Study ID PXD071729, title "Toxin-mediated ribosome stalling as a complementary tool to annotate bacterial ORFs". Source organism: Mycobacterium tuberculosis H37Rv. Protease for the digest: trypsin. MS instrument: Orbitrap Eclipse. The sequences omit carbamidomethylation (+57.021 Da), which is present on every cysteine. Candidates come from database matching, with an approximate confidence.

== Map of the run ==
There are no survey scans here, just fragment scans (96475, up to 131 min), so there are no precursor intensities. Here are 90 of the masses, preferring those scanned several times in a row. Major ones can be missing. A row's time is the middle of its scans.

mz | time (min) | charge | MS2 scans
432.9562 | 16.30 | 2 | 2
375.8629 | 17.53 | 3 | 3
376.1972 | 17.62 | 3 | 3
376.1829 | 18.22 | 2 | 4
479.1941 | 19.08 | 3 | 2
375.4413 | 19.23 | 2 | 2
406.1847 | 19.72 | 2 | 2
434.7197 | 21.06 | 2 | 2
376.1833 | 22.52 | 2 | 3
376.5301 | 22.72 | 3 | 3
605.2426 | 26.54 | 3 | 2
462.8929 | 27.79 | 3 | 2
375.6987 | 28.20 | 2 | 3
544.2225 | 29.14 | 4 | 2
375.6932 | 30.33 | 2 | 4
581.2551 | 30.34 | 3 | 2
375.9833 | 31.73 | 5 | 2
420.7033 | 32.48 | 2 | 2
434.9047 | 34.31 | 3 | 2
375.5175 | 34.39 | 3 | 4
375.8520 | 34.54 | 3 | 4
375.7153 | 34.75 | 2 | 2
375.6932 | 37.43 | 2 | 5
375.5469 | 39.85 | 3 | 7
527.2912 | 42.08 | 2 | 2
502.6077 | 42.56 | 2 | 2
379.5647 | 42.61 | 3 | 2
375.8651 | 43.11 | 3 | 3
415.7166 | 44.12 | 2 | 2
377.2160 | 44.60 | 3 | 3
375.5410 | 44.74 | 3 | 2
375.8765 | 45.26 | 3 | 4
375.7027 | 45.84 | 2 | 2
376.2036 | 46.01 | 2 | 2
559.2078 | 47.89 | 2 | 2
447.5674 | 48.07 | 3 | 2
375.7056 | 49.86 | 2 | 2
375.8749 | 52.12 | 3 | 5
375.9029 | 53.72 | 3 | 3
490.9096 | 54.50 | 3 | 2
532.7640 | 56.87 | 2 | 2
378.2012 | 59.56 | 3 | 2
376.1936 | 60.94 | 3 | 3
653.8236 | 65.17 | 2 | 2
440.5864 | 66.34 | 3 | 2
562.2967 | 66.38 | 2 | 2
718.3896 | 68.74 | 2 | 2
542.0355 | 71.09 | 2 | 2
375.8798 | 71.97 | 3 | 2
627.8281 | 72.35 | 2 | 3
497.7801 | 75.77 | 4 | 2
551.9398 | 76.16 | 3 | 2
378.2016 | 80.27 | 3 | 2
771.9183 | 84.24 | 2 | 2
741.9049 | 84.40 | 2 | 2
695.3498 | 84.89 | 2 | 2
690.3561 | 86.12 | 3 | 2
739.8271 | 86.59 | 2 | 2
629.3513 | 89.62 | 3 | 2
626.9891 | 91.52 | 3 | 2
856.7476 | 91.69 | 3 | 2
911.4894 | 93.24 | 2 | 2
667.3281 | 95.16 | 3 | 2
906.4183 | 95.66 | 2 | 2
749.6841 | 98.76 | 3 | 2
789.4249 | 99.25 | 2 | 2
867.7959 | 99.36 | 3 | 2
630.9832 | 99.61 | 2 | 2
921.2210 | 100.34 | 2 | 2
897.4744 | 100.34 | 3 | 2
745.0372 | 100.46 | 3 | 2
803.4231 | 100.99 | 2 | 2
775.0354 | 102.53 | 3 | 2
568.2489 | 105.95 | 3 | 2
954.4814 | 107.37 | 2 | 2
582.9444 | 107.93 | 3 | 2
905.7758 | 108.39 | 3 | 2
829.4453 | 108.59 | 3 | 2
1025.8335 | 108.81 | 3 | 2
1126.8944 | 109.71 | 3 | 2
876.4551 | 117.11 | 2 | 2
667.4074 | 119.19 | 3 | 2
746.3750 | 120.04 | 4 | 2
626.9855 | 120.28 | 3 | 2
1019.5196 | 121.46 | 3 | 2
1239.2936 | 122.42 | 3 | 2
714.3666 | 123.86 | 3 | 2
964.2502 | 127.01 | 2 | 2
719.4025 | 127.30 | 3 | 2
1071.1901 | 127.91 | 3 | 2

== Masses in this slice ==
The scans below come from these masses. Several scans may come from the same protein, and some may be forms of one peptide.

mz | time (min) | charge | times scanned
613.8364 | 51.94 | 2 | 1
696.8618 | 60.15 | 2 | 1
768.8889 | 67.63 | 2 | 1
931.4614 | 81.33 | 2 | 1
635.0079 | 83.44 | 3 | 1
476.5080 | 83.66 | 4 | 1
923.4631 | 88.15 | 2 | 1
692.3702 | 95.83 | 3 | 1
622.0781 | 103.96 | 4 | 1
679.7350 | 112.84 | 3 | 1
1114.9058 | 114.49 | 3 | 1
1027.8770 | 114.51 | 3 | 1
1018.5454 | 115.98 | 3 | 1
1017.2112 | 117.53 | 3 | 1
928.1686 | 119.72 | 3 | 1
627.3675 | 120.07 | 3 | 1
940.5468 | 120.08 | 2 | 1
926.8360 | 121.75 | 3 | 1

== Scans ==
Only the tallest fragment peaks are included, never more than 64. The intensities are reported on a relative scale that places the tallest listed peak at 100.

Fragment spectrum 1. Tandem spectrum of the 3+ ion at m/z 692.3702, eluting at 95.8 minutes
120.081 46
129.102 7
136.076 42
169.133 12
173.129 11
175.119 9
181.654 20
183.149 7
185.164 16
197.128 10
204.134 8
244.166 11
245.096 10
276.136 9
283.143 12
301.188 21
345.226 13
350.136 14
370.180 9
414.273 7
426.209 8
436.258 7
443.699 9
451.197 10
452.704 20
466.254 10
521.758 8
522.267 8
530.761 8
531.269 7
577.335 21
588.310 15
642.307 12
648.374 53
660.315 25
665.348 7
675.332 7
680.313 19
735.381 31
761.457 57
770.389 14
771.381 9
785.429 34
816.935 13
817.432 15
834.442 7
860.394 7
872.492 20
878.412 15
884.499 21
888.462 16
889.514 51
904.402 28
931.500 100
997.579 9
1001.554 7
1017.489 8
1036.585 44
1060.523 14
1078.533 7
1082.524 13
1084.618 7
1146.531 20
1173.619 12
What it could be: {"KM(ox)AADFPTISLVNSVNPVR": "good, 90%"}
From: Threonine synthase (thrC, P9WG59)
Assignments: 120.08 is imm F; 175.12 is y1; 276.14 is b2; 530.76 is b10-H2O^2; 680.31 is b6; 785.43 is y7; 860.39 is b8-H2O; 878.41 is b8; 884.50 is y8; 997.58 is y9; 1060.52 is b10-H2O; 1078.53 is b10; 1084.62 is y10; 1173.62 is b11-H2O
Likely also present: EGYFQIAYLGPK, 2+, precursor 693.36. Ions: 244.17 is y2; 301.19 is y3; 350.14 is b3; 414.27 is y4; 577.34 is y5; 648.37 is y6; 761.46 is y7; 889.51 is y8; 1036.59 is y9

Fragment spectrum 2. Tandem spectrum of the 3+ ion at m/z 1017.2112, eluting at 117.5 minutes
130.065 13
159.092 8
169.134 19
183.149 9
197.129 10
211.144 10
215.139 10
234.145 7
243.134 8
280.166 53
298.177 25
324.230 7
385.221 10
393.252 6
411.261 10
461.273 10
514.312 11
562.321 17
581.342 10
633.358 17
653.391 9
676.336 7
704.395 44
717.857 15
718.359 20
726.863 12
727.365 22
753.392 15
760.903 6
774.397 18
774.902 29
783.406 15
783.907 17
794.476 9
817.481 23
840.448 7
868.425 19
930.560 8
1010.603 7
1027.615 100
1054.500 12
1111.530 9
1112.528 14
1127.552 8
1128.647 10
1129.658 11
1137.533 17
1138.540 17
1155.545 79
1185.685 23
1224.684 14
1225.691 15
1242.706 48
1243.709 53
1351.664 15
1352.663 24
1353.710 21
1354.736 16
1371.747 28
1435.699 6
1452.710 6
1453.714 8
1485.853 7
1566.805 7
What it could be: {"DRLPVGDDWTPVTLLEGGTPLIAATNLSK": "firm, 99%"}
From: Threonine synthase (thrC, P9WG59)
Assignments: 159.09 is imm W; 169.13 is internal PV-CO; 183.15 is internal LP-CO; 197.13 is internal PV; 211.14 is internal LP; 215.14 is internal TL; 234.15 is y2; 243.13 is internal LE; 280.17 is internal TPV-H2O; 298.18 is internal TPV; 324.23 is internal PLI; 385.22 is b3; 411.26 is internal PVTL; 461.27 is y4; 514.31 is y10^2; 562.32 is y5; 581.34 is b5; 633.36 is y6; 653.39 is internal PVTLLE; 676.34 is b12^2; 704.40 is y7; 717.86 is b13-H2O^2; 718.36 is b13-H2O^2 iso1; 726.86 is b13^2; 727.37 is b13^2 iso1; 753.39 is b7; 774.40 is b14-H2O^2; 774.90 is b14-H2O^2 iso1; 783.41 is b14^2; 783.91 is b14^2 iso1; 817.48 is y8; 868.43 is b8; 930.56 is y9; 1010.60 is y10-NH3; 1027.62 is y10; 1054.50 is b9; 1127.55 is a10; 1137.53 is b10-H2O; 1138.54 is b10-H2O iso1; 1155.55 is b10; 1185.69 is y12; 1224.68 is y13-H2O; 1225.69 is y13-NH3; 1242.71 is y13; 1243.71 is y13 iso1; 1351.66 is b12; 1352.66 is b12 iso1; 1354.74 is y14-NH3; 1371.75 is y14; 1435.70 is b13-NH3; 1452.71 is b13; 1453.71 is b13 iso1

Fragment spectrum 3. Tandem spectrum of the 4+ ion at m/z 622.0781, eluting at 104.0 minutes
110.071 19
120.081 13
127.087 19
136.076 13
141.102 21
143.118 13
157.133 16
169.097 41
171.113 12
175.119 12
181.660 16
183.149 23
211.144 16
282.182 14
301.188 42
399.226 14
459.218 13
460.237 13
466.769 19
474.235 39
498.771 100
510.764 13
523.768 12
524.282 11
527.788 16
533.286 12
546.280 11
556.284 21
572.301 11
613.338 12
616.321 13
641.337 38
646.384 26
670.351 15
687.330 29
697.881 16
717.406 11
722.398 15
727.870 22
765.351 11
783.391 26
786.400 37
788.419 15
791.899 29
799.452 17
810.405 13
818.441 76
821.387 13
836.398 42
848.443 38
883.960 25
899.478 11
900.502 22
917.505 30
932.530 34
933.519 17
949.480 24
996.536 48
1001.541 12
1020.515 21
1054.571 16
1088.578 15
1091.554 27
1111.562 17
What it could be: {"SSEPGHGLALAALGLDPIVDLHM(ox)R": "firm, 99%"}
From: Nicotinate-nucleotide--dimethylbenzimidazole phosphoribosyltransferase (cobT, P9WP85)
Assignments: 110.07 is imm H; 175.12 is y1; 399.23 is internal LGLD; 459.22 is y3; 466.77 is y8-CH4SO^2; 498.77 is y8^2; 510.76 is b11^2; 533.29 is internal PGHGLA; 546.28 is b12^2; 556.28 is y9^2; 572.30 is y4; 641.34 is y11^2; 687.33 is y5; 697.88 is y12^2; 722.40 is y6-CH4SO; 765.35 is b8; 786.40 is y6; 836.40 is b9; 899.48 is y7; 949.48 is b10; 996.54 is y8; 1020.52 is b11; 1091.55 is b12; 1111.56 is y9

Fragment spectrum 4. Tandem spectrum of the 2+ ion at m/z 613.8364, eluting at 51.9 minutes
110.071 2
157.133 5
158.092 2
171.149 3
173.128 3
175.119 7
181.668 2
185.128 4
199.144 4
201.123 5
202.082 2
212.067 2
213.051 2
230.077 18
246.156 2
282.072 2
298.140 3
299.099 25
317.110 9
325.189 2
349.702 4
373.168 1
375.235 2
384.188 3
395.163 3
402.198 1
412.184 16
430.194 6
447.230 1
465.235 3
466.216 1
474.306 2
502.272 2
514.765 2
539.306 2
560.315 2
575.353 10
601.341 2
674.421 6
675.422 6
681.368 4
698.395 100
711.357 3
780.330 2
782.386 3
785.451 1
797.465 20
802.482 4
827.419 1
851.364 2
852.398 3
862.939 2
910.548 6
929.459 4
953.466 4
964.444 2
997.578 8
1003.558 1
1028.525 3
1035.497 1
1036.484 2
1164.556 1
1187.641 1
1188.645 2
What it could be: {"VVVFAGDHGVAR": "good, 90%"}
From: Nicotinate-nucleotide--dimethylbenzimidazole phosphoribosyltransferase (cobT, P9WP85)
Assignments: 110.07 is imm H; 158.09 is y1-NH3; 171.15 is a2; 175.12 is y1; 199.14 is b2; 246.16 is y2; 465.24 is y9^2; 514.77 is y10^2; 539.31 is y5; 711.36 is y7; 782.39 is y8; 929.46 is y9; 1028.53 is y10
Likely also present: NDSLVPVQQAR, 2+, precursor 613.83. Ions: 230.08 is b2; 317.11 is b3; 430.19 is b4; 502.27 is y4; 601.34 is y5; 698.40 is y6; 797.47 is y7; 910.55 is y8; 997.58 is y9

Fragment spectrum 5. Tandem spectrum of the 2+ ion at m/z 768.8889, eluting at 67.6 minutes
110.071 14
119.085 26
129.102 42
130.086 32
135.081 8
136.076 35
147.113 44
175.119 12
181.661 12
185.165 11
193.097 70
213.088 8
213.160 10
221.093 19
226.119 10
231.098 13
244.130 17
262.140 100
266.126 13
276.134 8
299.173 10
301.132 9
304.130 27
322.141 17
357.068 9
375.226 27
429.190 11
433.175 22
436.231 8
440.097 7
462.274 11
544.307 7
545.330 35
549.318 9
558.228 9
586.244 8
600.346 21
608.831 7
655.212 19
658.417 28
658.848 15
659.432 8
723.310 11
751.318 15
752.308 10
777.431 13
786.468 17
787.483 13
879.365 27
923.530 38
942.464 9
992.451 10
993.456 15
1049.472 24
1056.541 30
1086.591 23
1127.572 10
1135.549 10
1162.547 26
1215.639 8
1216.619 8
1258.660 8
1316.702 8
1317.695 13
What it could be: {"GYTEYHQLGLIDK": "firm, 99%"}
From: Threonine synthase (thrC, P9WG59)
Assignments: 110.07 is imm H; 129.10 is y1-H2O; 130.09 is y1-NH3; 136.08 is imm Y; 147.11 is y1; 193.10 is a2; 213.09 is internal TE-H2O; 221.09 is b2; 231.10 is internal TE; 244.13 is y2-H2O; 262.14 is y2; 266.13 is internal HQ; 299.17 is internal QLG; 301.13 is internal YH; 304.13 is b3-H2O; 322.14 is b3; 375.23 is y3; 429.19 is internal YHQ; 433.18 is b4-H2O; 436.23 is internal HQLG; 462.27 is y8^2; 545.33 is y5; 658.42 is y6; 658.85 is y11^2; 723.31 is a6; 751.32 is b6; 786.47 is y7; 879.37 is b7; 923.53 is y8; 992.45 is b8; 1049.47 is b9; 1086.59 is y9; 1162.55 is b10; 1215.64 is y10; 1316.70 is y11; 1317.70 is y11 iso1

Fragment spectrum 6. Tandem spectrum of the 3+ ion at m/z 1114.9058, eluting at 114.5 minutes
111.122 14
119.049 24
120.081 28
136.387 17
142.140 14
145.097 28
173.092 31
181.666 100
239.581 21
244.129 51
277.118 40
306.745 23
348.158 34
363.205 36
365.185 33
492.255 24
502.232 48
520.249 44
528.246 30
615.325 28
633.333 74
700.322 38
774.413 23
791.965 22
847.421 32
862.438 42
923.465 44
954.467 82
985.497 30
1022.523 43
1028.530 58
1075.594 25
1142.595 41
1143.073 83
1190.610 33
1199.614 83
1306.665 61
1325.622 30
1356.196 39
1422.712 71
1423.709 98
What it could be: {"TAAFEIVDVLGTAPDVHALPVGNAGNITAYW(diox)K": "tentative, 40%", "another sequence or form": "tentative, 60%"}
From: Threonine synthase (thrC, P9WG59), if the peptide is right
Assignments: 120.08 is imm F; 145.10 is a2; 173.09 is b2; 244.13 is b3; 277.12 is internal FE; 348.16 is y2-NH3; 365.19 is y2; 502.23 is b5-H2O; 520.25 is b5; 528.25 is y3; 615.33 is b6-H2O; 633.33 is b6; 700.32 is y5; 847.42 is b8; 1190.61 is y23-NH3^2; 1199.61 is b12-H2O; 1325.62 is y12; 1422.71 is y13; 1423.71 is y13 iso1

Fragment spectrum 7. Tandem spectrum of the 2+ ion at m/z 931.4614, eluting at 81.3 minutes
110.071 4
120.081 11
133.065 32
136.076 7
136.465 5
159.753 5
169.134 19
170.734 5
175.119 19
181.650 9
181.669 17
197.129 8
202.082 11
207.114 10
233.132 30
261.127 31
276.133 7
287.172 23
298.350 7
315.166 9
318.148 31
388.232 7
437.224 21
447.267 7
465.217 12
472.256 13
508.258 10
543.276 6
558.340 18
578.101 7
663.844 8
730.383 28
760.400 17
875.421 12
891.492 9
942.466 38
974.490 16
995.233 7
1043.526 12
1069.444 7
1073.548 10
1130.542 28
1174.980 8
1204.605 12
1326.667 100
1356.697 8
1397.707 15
What it could be: {"M(ox)IGFAPVSTPDAAAEAAAR": "firm, 99%"}
From: Nicotinate-nucleotide--dimethylbenzimidazole phosphoribosyltransferase (cobT, P9WP85)
Assignments: 120.08 is imm F; 175.12 is y1; 197.13 is b2-CH4SO; 233.13 is a2; 261.13 is b2; 276.13 is internal GFA; 318.15 is b3; 388.23 is y4; 437.22 is a4; 465.22 is b4; 472.26 is b5-CH4SO; 663.84 is y14^2; 730.38 is y8; 942.47 is y10; 1043.53 is y11; 1130.54 is y12; 1326.67 is y14; 1397.71 is y15
Likely also present: SGGIVTQEAPIHVSNVMVVDSDGKPTR, 3+, precursor 931.81. Ions: 202.08 is b3; 315.17 is b4; 558.34 is y5; 760.40 is y7; 875.42 is y8; 974.49 is y9; 1204.61 is y11

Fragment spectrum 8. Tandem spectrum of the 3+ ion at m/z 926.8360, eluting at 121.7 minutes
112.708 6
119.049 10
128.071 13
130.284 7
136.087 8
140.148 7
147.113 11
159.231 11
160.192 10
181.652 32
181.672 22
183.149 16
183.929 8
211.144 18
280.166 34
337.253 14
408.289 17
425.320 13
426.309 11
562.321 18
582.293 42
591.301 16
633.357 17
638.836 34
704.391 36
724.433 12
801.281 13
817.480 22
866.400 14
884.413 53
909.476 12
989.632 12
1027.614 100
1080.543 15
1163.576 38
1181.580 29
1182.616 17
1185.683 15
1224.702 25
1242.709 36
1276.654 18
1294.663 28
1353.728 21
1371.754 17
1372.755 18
Relative to scan 2, the neutral mass is about 271.13 Da lighter. The peaks in common include scan 2's y5, y6, y7, y8, y10, y12, y13 and y14. Shifted by that mass: scan 2's b10 to 884.41 (b8 here), b12 to 1080.54 (b10 here), b13 to 1181.58 (b11 here).
What it could be: {"LPVGDDWTPVTLLEGGTPLIAATNLSK": "firm, 99%"}
From: Threonine synthase (thrC, P9WG59)
Assignments: 147.11 is y1; 183.15 is a2; 211.14 is b2; 562.32 is y5; 633.36 is y6; 704.39 is y7; 817.48 is y8; 866.40 is b8-H2O; 884.41 is b8; 1027.61 is y10; 1080.54 is b10; 1163.58 is b11-H2O; 1181.58 is b11; 1185.68 is y12; 1224.70 is y13-H2O; 1242.71 is y13; 1276.65 is b12-H2O; 1294.66 is b12; 1353.73 is y14-H2O; 1371.75 is y14; 1372.76 is y14 iso1

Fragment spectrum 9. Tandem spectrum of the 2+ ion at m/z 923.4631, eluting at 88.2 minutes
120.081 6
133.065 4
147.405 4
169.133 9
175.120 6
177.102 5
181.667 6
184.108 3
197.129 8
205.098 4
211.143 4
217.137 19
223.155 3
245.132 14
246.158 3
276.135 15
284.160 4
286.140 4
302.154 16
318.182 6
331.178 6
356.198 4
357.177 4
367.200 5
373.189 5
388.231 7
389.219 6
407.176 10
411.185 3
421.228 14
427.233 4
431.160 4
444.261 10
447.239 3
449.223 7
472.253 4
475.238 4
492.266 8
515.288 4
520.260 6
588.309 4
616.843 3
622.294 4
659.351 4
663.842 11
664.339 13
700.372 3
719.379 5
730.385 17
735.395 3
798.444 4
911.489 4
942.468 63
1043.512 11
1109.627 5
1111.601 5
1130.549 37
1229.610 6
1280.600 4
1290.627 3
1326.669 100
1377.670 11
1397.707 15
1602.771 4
Relative to scan 7, the neutral mass is about 16.00 Da lighter. Shared peaks include scan 7's y4, y8, y10, y11, y12, y14, y14^2 and y15. Moved by the same mass: scan 7's b2 to 245.13, b3 to 302.15, b4 to 449.22.
What it could be: {"MIGFAPVSTPDAAAEAAAR": "firm, 99%"}
From: Nicotinate-nucleotide--dimethylbenzimidazole phosphoribosyltransferase (cobT, P9WP85)
Assignments: 120.08 is imm F; 169.13 is internal PV-CO; 175.12 is y1; 177.10 is internal GF-CO; 197.13 is internal PV; 205.10 is internal GF; 217.14 is a2; 245.13 is b2; 246.16 is y2; 276.14 is internal GFA; 284.16 is internal PVS; 286.14 is internal STP; 302.15 is b3; 318.18 is internal IGF; 373.19 is internal GFAP; 388.23 is y4; 389.22 is internal IGFA; 421.23 is a4; 449.22 is b4; 492.27 is a5; 520.26 is b5; 588.31 is y6; 659.35 is y7; 663.84 is y14^2; 664.34 is y14^2 iso1; 730.39 is y8; 942.47 is y10; 1043.51 is y11; 1130.55 is y12; 1229.61 is y13; 1326.67 is y14; 1397.71 is y15

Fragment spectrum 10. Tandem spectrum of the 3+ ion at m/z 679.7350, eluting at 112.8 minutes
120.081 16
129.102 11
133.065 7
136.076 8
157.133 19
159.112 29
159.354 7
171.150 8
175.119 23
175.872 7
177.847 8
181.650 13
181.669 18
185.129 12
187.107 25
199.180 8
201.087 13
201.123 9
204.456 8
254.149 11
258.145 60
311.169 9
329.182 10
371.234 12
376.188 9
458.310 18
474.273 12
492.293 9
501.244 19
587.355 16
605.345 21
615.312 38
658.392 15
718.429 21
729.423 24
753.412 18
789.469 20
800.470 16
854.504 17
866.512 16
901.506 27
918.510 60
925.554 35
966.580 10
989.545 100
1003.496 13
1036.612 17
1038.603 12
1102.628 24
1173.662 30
What it could be: {"RTPLLLDGVAVTAAALVAER at M+1": "good, 90%"}
From: Nicotinate-nucleotide--dimethylbenzimidazole phosphoribosyltransferase (cobT, P9WP85)
Assignments: 175.12 is y1; 474.27 is y4; 587.36 is y5; 605.35 is y13-H2O^2; 658.39 is y6; 729.42 is y7; 800.47 is y8; 866.51 is b8; 901.51 is y9; 1036.61 is b10

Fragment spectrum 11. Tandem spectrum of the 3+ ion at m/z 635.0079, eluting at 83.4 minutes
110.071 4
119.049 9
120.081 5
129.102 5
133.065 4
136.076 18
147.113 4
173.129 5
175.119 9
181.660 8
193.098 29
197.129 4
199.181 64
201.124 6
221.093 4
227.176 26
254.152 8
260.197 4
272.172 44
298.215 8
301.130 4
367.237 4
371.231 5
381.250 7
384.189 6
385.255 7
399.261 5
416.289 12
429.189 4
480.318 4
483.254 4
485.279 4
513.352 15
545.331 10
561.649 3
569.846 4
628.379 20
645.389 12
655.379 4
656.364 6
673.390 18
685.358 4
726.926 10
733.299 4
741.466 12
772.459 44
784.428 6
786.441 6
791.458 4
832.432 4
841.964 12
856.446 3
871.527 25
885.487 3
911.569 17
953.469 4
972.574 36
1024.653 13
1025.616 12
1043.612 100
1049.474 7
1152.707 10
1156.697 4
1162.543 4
Relative to scan 5, this peptide measures about 366.24 Da heavier. The peaks in common include scan 5's b2, b9 and b10. Moved by the same mass: scan 5's y1 to 513.35 (y4 here), y2 to 628.38 (y5 here), y3 to 741.47 (y6 here), y5 to 911.57 (y8 here), y6 to 1024.65 (y9 here).
What it could be: {"GYTEYHQLGLIDKLPR": "firm, 99%"}
From: Threonine synthase (thrC, P9WG59)
Assignments: 110.07 is imm H; 136.08 is imm Y; 175.12 is y1; 193.10 is a2; 221.09 is b2; 272.17 is y2; 371.23 is y6^2; 385.26 is y3; 429.19 is internal YHQ; 513.35 is y4; 561.65 is y14^3; 628.38 is y5; 645.39 is y11^2; 726.93 is y12^2; 733.30 is b6-H2O; 741.47 is y6; 841.96 is y14^2; 856.45 is b15-NH3^2; 911.57 is y8; 1024.65 is y9; 1049.47 is b9; 1152.71 is y10; 1162.54 is b10
Likely also present: LIATVVQEGVLK, 2+, precursor 635.39. Ions: 147.11 is y1; 227.18 is b2; 260.20 is y2; 298.22 is b3; 399.26 is b4; 416.29 is y4; 545.33 is y5; 673.39 is y6; 772.46 is y7; 871.53 is y8; 972.57 is y9; 1043.61 is y10; 1156.70 is y11

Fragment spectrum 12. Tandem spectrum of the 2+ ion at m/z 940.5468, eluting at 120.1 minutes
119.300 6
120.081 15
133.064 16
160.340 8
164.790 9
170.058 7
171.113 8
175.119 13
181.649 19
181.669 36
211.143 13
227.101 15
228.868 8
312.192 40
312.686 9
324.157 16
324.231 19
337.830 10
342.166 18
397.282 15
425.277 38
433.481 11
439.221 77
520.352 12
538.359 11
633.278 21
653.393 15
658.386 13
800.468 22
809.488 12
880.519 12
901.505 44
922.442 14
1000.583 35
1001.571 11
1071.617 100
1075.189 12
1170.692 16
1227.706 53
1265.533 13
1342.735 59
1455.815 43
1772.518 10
What it could be: {"TPLLLDGVAVTAAALVAER": "firm, 99%"}
From: Nicotinate-nucleotide--dimethylbenzimidazole phosphoribosyltransferase (cobT, P9WP85)
Assignments: 171.11 is a2; 175.12 is y1; 211.14 is internal PL; 312.19 is b3; 324.23 is internal PLL; 397.28 is a4; 425.28 is b4; 520.35 is b5-H2O; 538.36 is b5; 653.39 is b6; 658.39 is y6; 800.47 is y8; 809.49 is b8; 880.52 is b9; 901.51 is y9; 1000.58 is y10; 1071.62 is y11; 1170.69 is y12; 1227.71 is y13; 1342.74 is y14; 1455.82 is y15

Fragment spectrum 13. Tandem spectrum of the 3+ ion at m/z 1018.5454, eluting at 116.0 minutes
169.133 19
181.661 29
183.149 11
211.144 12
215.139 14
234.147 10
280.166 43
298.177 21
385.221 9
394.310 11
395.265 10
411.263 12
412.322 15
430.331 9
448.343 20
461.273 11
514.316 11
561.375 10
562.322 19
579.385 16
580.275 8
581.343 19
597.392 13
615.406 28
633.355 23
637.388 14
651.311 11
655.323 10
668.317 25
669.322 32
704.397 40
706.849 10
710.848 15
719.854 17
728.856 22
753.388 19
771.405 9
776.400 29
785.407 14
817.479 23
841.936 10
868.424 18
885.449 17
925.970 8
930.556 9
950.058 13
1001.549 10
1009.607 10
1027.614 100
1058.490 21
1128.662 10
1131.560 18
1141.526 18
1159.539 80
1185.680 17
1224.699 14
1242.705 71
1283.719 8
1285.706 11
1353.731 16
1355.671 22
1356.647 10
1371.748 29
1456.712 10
Compared with scan 2, this peptide measures about 4.00 Da heavier. Shared peaks include that scan's y7, y8, y9, y10, y10^2, y12, y13 and y14. Moved by the same mass, divided by the ion's charge: scan 2's b9 to 1058.49, b10 to 1159.54, b12 to 1355.67, b13 to 1456.71, b13^2 to 728.86.
What it could be: {"DRLPVGDDW(kyn)TPVTLLEGGTPLIAATNLSK": "good, 90%"}
From: Threonine synthase (thrC, P9WG59)
Assignments: 183.15 is internal LP-CO; 211.14 is internal LP; 215.14 is internal TL; 234.15 is y2; 280.17 is internal TPV-H2O; 298.18 is internal TPV; 385.22 is b3; 395.27 is internal PLIA; 411.26 is internal PVTL; 461.27 is y4; 514.32 is y10^2; 562.32 is y5; 580.28 is b10^2; 581.34 is b5; 633.36 is y6; 669.32 is b12-H2O^2; 704.40 is y7; 719.85 is b13-H2O^2; 728.86 is b13^2; 753.39 is b7; 776.40 is b14-H2O^2; 785.41 is b14^2; 817.48 is y8; 841.94 is b15^2; 868.42 is b8; 925.97 is b17-H2O^2; 930.56 is y9; 1009.61 is y10-H2O; 1027.61 is y10; 1058.49 is b9; 1128.66 is y11; 1141.53 is b10-H2O; 1159.54 is b10; 1185.68 is y12; 1224.70 is y13-H2O; 1242.71 is y13; 1353.73 is y14-H2O; 1355.67 is b12; 1371.75 is y14; 1456.71 is b13

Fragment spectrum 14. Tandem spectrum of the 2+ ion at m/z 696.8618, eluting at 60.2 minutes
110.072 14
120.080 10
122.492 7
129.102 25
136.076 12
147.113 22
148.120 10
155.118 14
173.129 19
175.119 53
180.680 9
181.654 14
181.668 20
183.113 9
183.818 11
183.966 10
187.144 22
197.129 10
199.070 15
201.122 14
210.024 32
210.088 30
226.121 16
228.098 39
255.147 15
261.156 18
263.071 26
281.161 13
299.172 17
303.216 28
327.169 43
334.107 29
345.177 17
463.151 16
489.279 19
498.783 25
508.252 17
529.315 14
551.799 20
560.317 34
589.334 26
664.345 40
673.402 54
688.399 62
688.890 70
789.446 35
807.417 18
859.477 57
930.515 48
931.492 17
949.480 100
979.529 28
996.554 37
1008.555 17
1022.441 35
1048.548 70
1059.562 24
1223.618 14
What it could be: {"GSTVVCTVTGNGLK": "good, 90%"}
From: Threonine synthase (thrC, P9WG59)
Assignments: 129.10 is y1-H2O; 147.11 is y1; 228.10 is b3-H2O; 327.17 is b4-H2O; 345.18 is b4; 589.33 is y6; 688.40 is y7; 789.45 is y8; 949.48 is y9; 1048.55 is y10

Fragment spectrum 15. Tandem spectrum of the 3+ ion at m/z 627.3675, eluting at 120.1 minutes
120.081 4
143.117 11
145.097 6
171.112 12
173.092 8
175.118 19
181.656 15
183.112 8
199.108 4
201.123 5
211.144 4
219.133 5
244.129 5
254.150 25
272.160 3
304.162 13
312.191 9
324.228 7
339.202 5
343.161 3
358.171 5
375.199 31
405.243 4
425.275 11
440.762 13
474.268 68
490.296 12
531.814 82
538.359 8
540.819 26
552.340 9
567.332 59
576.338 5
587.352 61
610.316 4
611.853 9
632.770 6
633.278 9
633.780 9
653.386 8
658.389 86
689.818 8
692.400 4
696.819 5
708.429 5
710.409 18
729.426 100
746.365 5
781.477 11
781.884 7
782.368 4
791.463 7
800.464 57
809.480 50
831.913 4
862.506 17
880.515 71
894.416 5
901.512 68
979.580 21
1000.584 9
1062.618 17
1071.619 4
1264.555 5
The same neutral mass as scan 12, in a different charge state and at about the same time. The peaks in common include scan 12's b8, b9, y1, y6, y8, y9, y10 and y11.
What it could be: {"TPLLLDGVAVTAAALVAER": "firm, 98%"}
From: Nicotinate-nucleotide--dimethylbenzimidazole phosphoribosyltransferase (cobT, P9WP85)
Assignments: 145.10 is internal TA-CO; 171.11 is a2; 173.09 is internal TA; 175.12 is y1; 183.11 is internal VT-H2O; 199.11 is b2; 201.12 is internal VT; 211.14 is internal PL; 244.13 is internal TAA; 254.15 is internal AVT-H2O; 272.16 is internal AVT; 304.16 is y2; 312.19 is b3; 324.23 is internal PLL; 343.16 is internal DGVA; 358.17 is y3-NH3; 375.20 is y3; 425.28 is b4; 474.27 is y4; 538.36 is b5; 552.34 is internal PLLLD; 587.35 is y5; 653.39 is b6; 658.39 is y6; 692.40 is b7-H2O; 710.41 is b7; 729.43 is y7; 781.48 is a8; 791.46 is b8-H2O; 800.46 is y8; 809.48 is b8; 862.51 is b9-H2O; 880.52 is b9; 901.51 is y9; 979.58 is b10; 1000.58 is y10; 1062.62 is b11-H2O; 1071.62 is y11

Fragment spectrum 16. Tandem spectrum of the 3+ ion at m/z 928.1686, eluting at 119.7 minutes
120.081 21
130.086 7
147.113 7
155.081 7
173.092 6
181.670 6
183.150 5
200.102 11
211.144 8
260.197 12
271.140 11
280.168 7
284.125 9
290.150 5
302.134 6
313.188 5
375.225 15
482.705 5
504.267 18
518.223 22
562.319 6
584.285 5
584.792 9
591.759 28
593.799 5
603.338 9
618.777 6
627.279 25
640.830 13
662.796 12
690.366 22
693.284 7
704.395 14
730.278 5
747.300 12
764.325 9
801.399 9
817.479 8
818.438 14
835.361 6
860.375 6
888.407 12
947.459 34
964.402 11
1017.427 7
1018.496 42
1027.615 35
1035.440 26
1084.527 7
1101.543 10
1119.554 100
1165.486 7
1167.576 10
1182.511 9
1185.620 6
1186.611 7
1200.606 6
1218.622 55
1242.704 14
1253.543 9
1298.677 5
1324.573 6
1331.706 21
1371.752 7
What it could be: {"LPVGDDW(kyn)TPVTLLEGGTPLIAATNLSK": "speculative, 35%", "another sequence or form": "fair, 65%"}
From: Threonine synthase (thrC, P9WG59), if the peptide is right
Assignments: 130.09 is y1-NH3; 147.11 is y1; 183.15 is a2; 211.14 is b2; 562.32 is y5; 704.40 is y7; 817.48 is y8; 888.41 is b8; 1027.62 is y10; 1084.53 is b10; 1167.58 is b11-H2O; 1242.70 is y13; 1298.68 is b12; 1371.75 is y14

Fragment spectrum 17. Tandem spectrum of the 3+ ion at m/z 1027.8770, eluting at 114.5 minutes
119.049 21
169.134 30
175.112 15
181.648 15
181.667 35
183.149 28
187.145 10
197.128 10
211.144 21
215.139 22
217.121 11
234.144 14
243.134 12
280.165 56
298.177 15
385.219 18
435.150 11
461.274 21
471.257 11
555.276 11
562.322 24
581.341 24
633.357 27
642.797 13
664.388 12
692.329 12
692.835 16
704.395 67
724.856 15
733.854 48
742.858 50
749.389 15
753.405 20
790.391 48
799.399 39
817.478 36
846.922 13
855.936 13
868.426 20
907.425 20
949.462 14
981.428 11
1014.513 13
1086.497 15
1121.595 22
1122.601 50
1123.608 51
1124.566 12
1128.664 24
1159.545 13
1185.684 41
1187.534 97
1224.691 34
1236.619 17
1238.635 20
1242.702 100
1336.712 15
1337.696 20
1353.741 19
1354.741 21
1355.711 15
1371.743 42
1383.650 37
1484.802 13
Relative to scan 2, the neutral mass is about 32.00 Da heavier. The peaks in common include that scan's y4, y5, y6, y7, y8, y12, y13 and y14. Shifted by that mass, divided by the ion's charge: that scan's b9 to 1086.50, b10 to 1187.53, b12 to 1383.65, b12^2 to 692.33, b13^2 to 742.86.
What it could be: {"DRLPVGDDW(diox)TPVTLLEGGTPLIAATNLSK": "good, 90%"}
From: Threonine synthase (thrC, P9WG59)
Assignments: 169.13 is internal PV-CO; 183.15 is internal LP-CO; 187.15 is internal TL-CO; 197.13 is internal PV; 211.14 is internal LP; 215.14 is internal TL; 217.12 is y2-NH3; 234.14 is y2; 243.13 is internal LE; 280.17 is internal TPV-H2O; 298.18 is internal TPV; 385.22 is b3; 435.15 is internal DW(diox)T; 461.27 is y4; 562.32 is y5; 581.34 is b5; 633.36 is y6; 642.80 is b11^2; 692.33 is b12^2; 692.84 is b12^2 iso1; 704.40 is y7; 733.85 is b13-H2O^2; 742.86 is b13^2; 790.39 is b14-H2O^2; 799.40 is b14^2; 817.48 is y8; 846.92 is b15-H2O^2; 855.94 is b15^2; 868.43 is b8; 1086.50 is b9; 1124.57 is b21-NH3^2; 1128.66 is y11; 1159.55 is a10; 1185.68 is y12; 1187.53 is b10; 1224.69 is y13-H2O; 1242.70 is y13; 1353.74 is y14-H2O; 1354.74 is y14-NH3; 1371.74 is y14; 1383.65 is b12

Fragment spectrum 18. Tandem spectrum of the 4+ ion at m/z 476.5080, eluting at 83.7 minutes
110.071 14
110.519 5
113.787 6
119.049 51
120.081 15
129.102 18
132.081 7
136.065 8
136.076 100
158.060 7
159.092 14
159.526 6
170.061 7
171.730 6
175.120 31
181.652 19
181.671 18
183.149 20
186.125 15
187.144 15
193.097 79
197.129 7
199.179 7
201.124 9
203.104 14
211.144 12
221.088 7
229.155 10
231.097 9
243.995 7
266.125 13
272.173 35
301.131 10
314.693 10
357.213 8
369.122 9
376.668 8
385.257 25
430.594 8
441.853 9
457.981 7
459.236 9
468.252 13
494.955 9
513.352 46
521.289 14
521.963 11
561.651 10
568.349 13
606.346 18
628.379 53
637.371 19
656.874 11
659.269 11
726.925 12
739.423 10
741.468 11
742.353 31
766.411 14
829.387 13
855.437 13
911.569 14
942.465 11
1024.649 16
Same neutral mass as scan 11, at another charge and at about the same time. Recurring here: scan 11's y3, y4, y5, y6, y8, y9, y12^2 and y14^3.
What it could be: {"GYTEYHQLGLIDKLPR": "firm, 99%"}
From: Threonine synthase (thrC, P9WG59)
Assignments: 110.07 is imm H; 136.08 is imm Y; 175.12 is y1; 183.15 is internal LP-CO; 193.10 is a2; 203.10 is internal TE-CO; 211.14 is internal LP; 231.10 is internal TE; 266.13 is internal HQ; 272.17 is y2; 301.13 is internal YH; 314.69 is y5^2; 357.21 is internal IDK; 385.26 is y3; 430.59 is y11^3; 513.35 is y4; 561.65 is y14^3; 568.35 is y10-NH3^2; 628.38 is y5; 726.93 is y12^2; 741.47 is y6; 911.57 is y8; 1024.65 is y9

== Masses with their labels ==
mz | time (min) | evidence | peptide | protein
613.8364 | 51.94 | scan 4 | VVVFAGDHGVAR | cobT
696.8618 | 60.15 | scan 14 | GSTVVCTVTGNGLK | thrC
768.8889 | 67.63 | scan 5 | GYTEYHQLGLIDK | thrC
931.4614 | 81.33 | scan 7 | M(ox)IGFAPVSTPDAAAEAAAR | cobT
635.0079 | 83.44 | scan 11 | GYTEYHQLGLIDKLPR | thrC
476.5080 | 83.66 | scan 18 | GYTEYHQLGLIDKLPR | thrC
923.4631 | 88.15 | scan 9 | MIGFAPVSTPDAAAEAAAR | cobT
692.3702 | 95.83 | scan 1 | KM(ox)AADFPTISLVNSVNPVR | thrC
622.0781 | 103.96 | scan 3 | SSEPGHGLALAALGLDPIVDLHM(ox)R | cobT
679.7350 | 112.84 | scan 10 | RTPLLLDGVAVTAAALVAER at M+1 | cobT
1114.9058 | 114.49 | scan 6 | TAAFEIVDVLGTAPDVHALPVGNAGNITAYW(diox)K (only a guess) | thrC, if the peptide is right
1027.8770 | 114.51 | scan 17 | DRLPVGDDW(diox)TPVTLLEGGTPLIAATNLSK | thrC
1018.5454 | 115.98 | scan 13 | DRLPVGDDW(kyn)TPVTLLEGGTPLIAATNLSK | thrC
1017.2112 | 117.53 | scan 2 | DRLPVGDDWTPVTLLEGGTPLIAATNLSK | thrC
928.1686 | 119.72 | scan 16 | LPVGDDW(kyn)TPVTLLEGGTPLIAATNLSK (only a guess) | thrC, if the peptide is right
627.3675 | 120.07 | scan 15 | TPLLLDGVAVTAAALVAER | cobT
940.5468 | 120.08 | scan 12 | TPLLLDGVAVTAAALVAER | cobT
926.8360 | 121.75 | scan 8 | LPVGDDWTPVTLLEGGTPLIAATNLSK | thrC

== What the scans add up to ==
- Scans 1, 2, 5, 8, 11, 13, 14, 17 and 18: 6 peptides of Threonine synthase (thrC, P9WG59). These scans cover residues 21-49, 151-169, 207-222 and 318-331 of its 360 residues. Scans 6 and 16 may belong here too.
- Scans 3, 4, 7, 9, 10, 12 and 15: 5 peptides of Nicotinate-nucleotide--dimethylbenzimidazole phosphoribosyltransferase (cobT, P9WP85). These scans cover residues 1-19, 59-70, 254-273 and 288-311 of its 361 residues.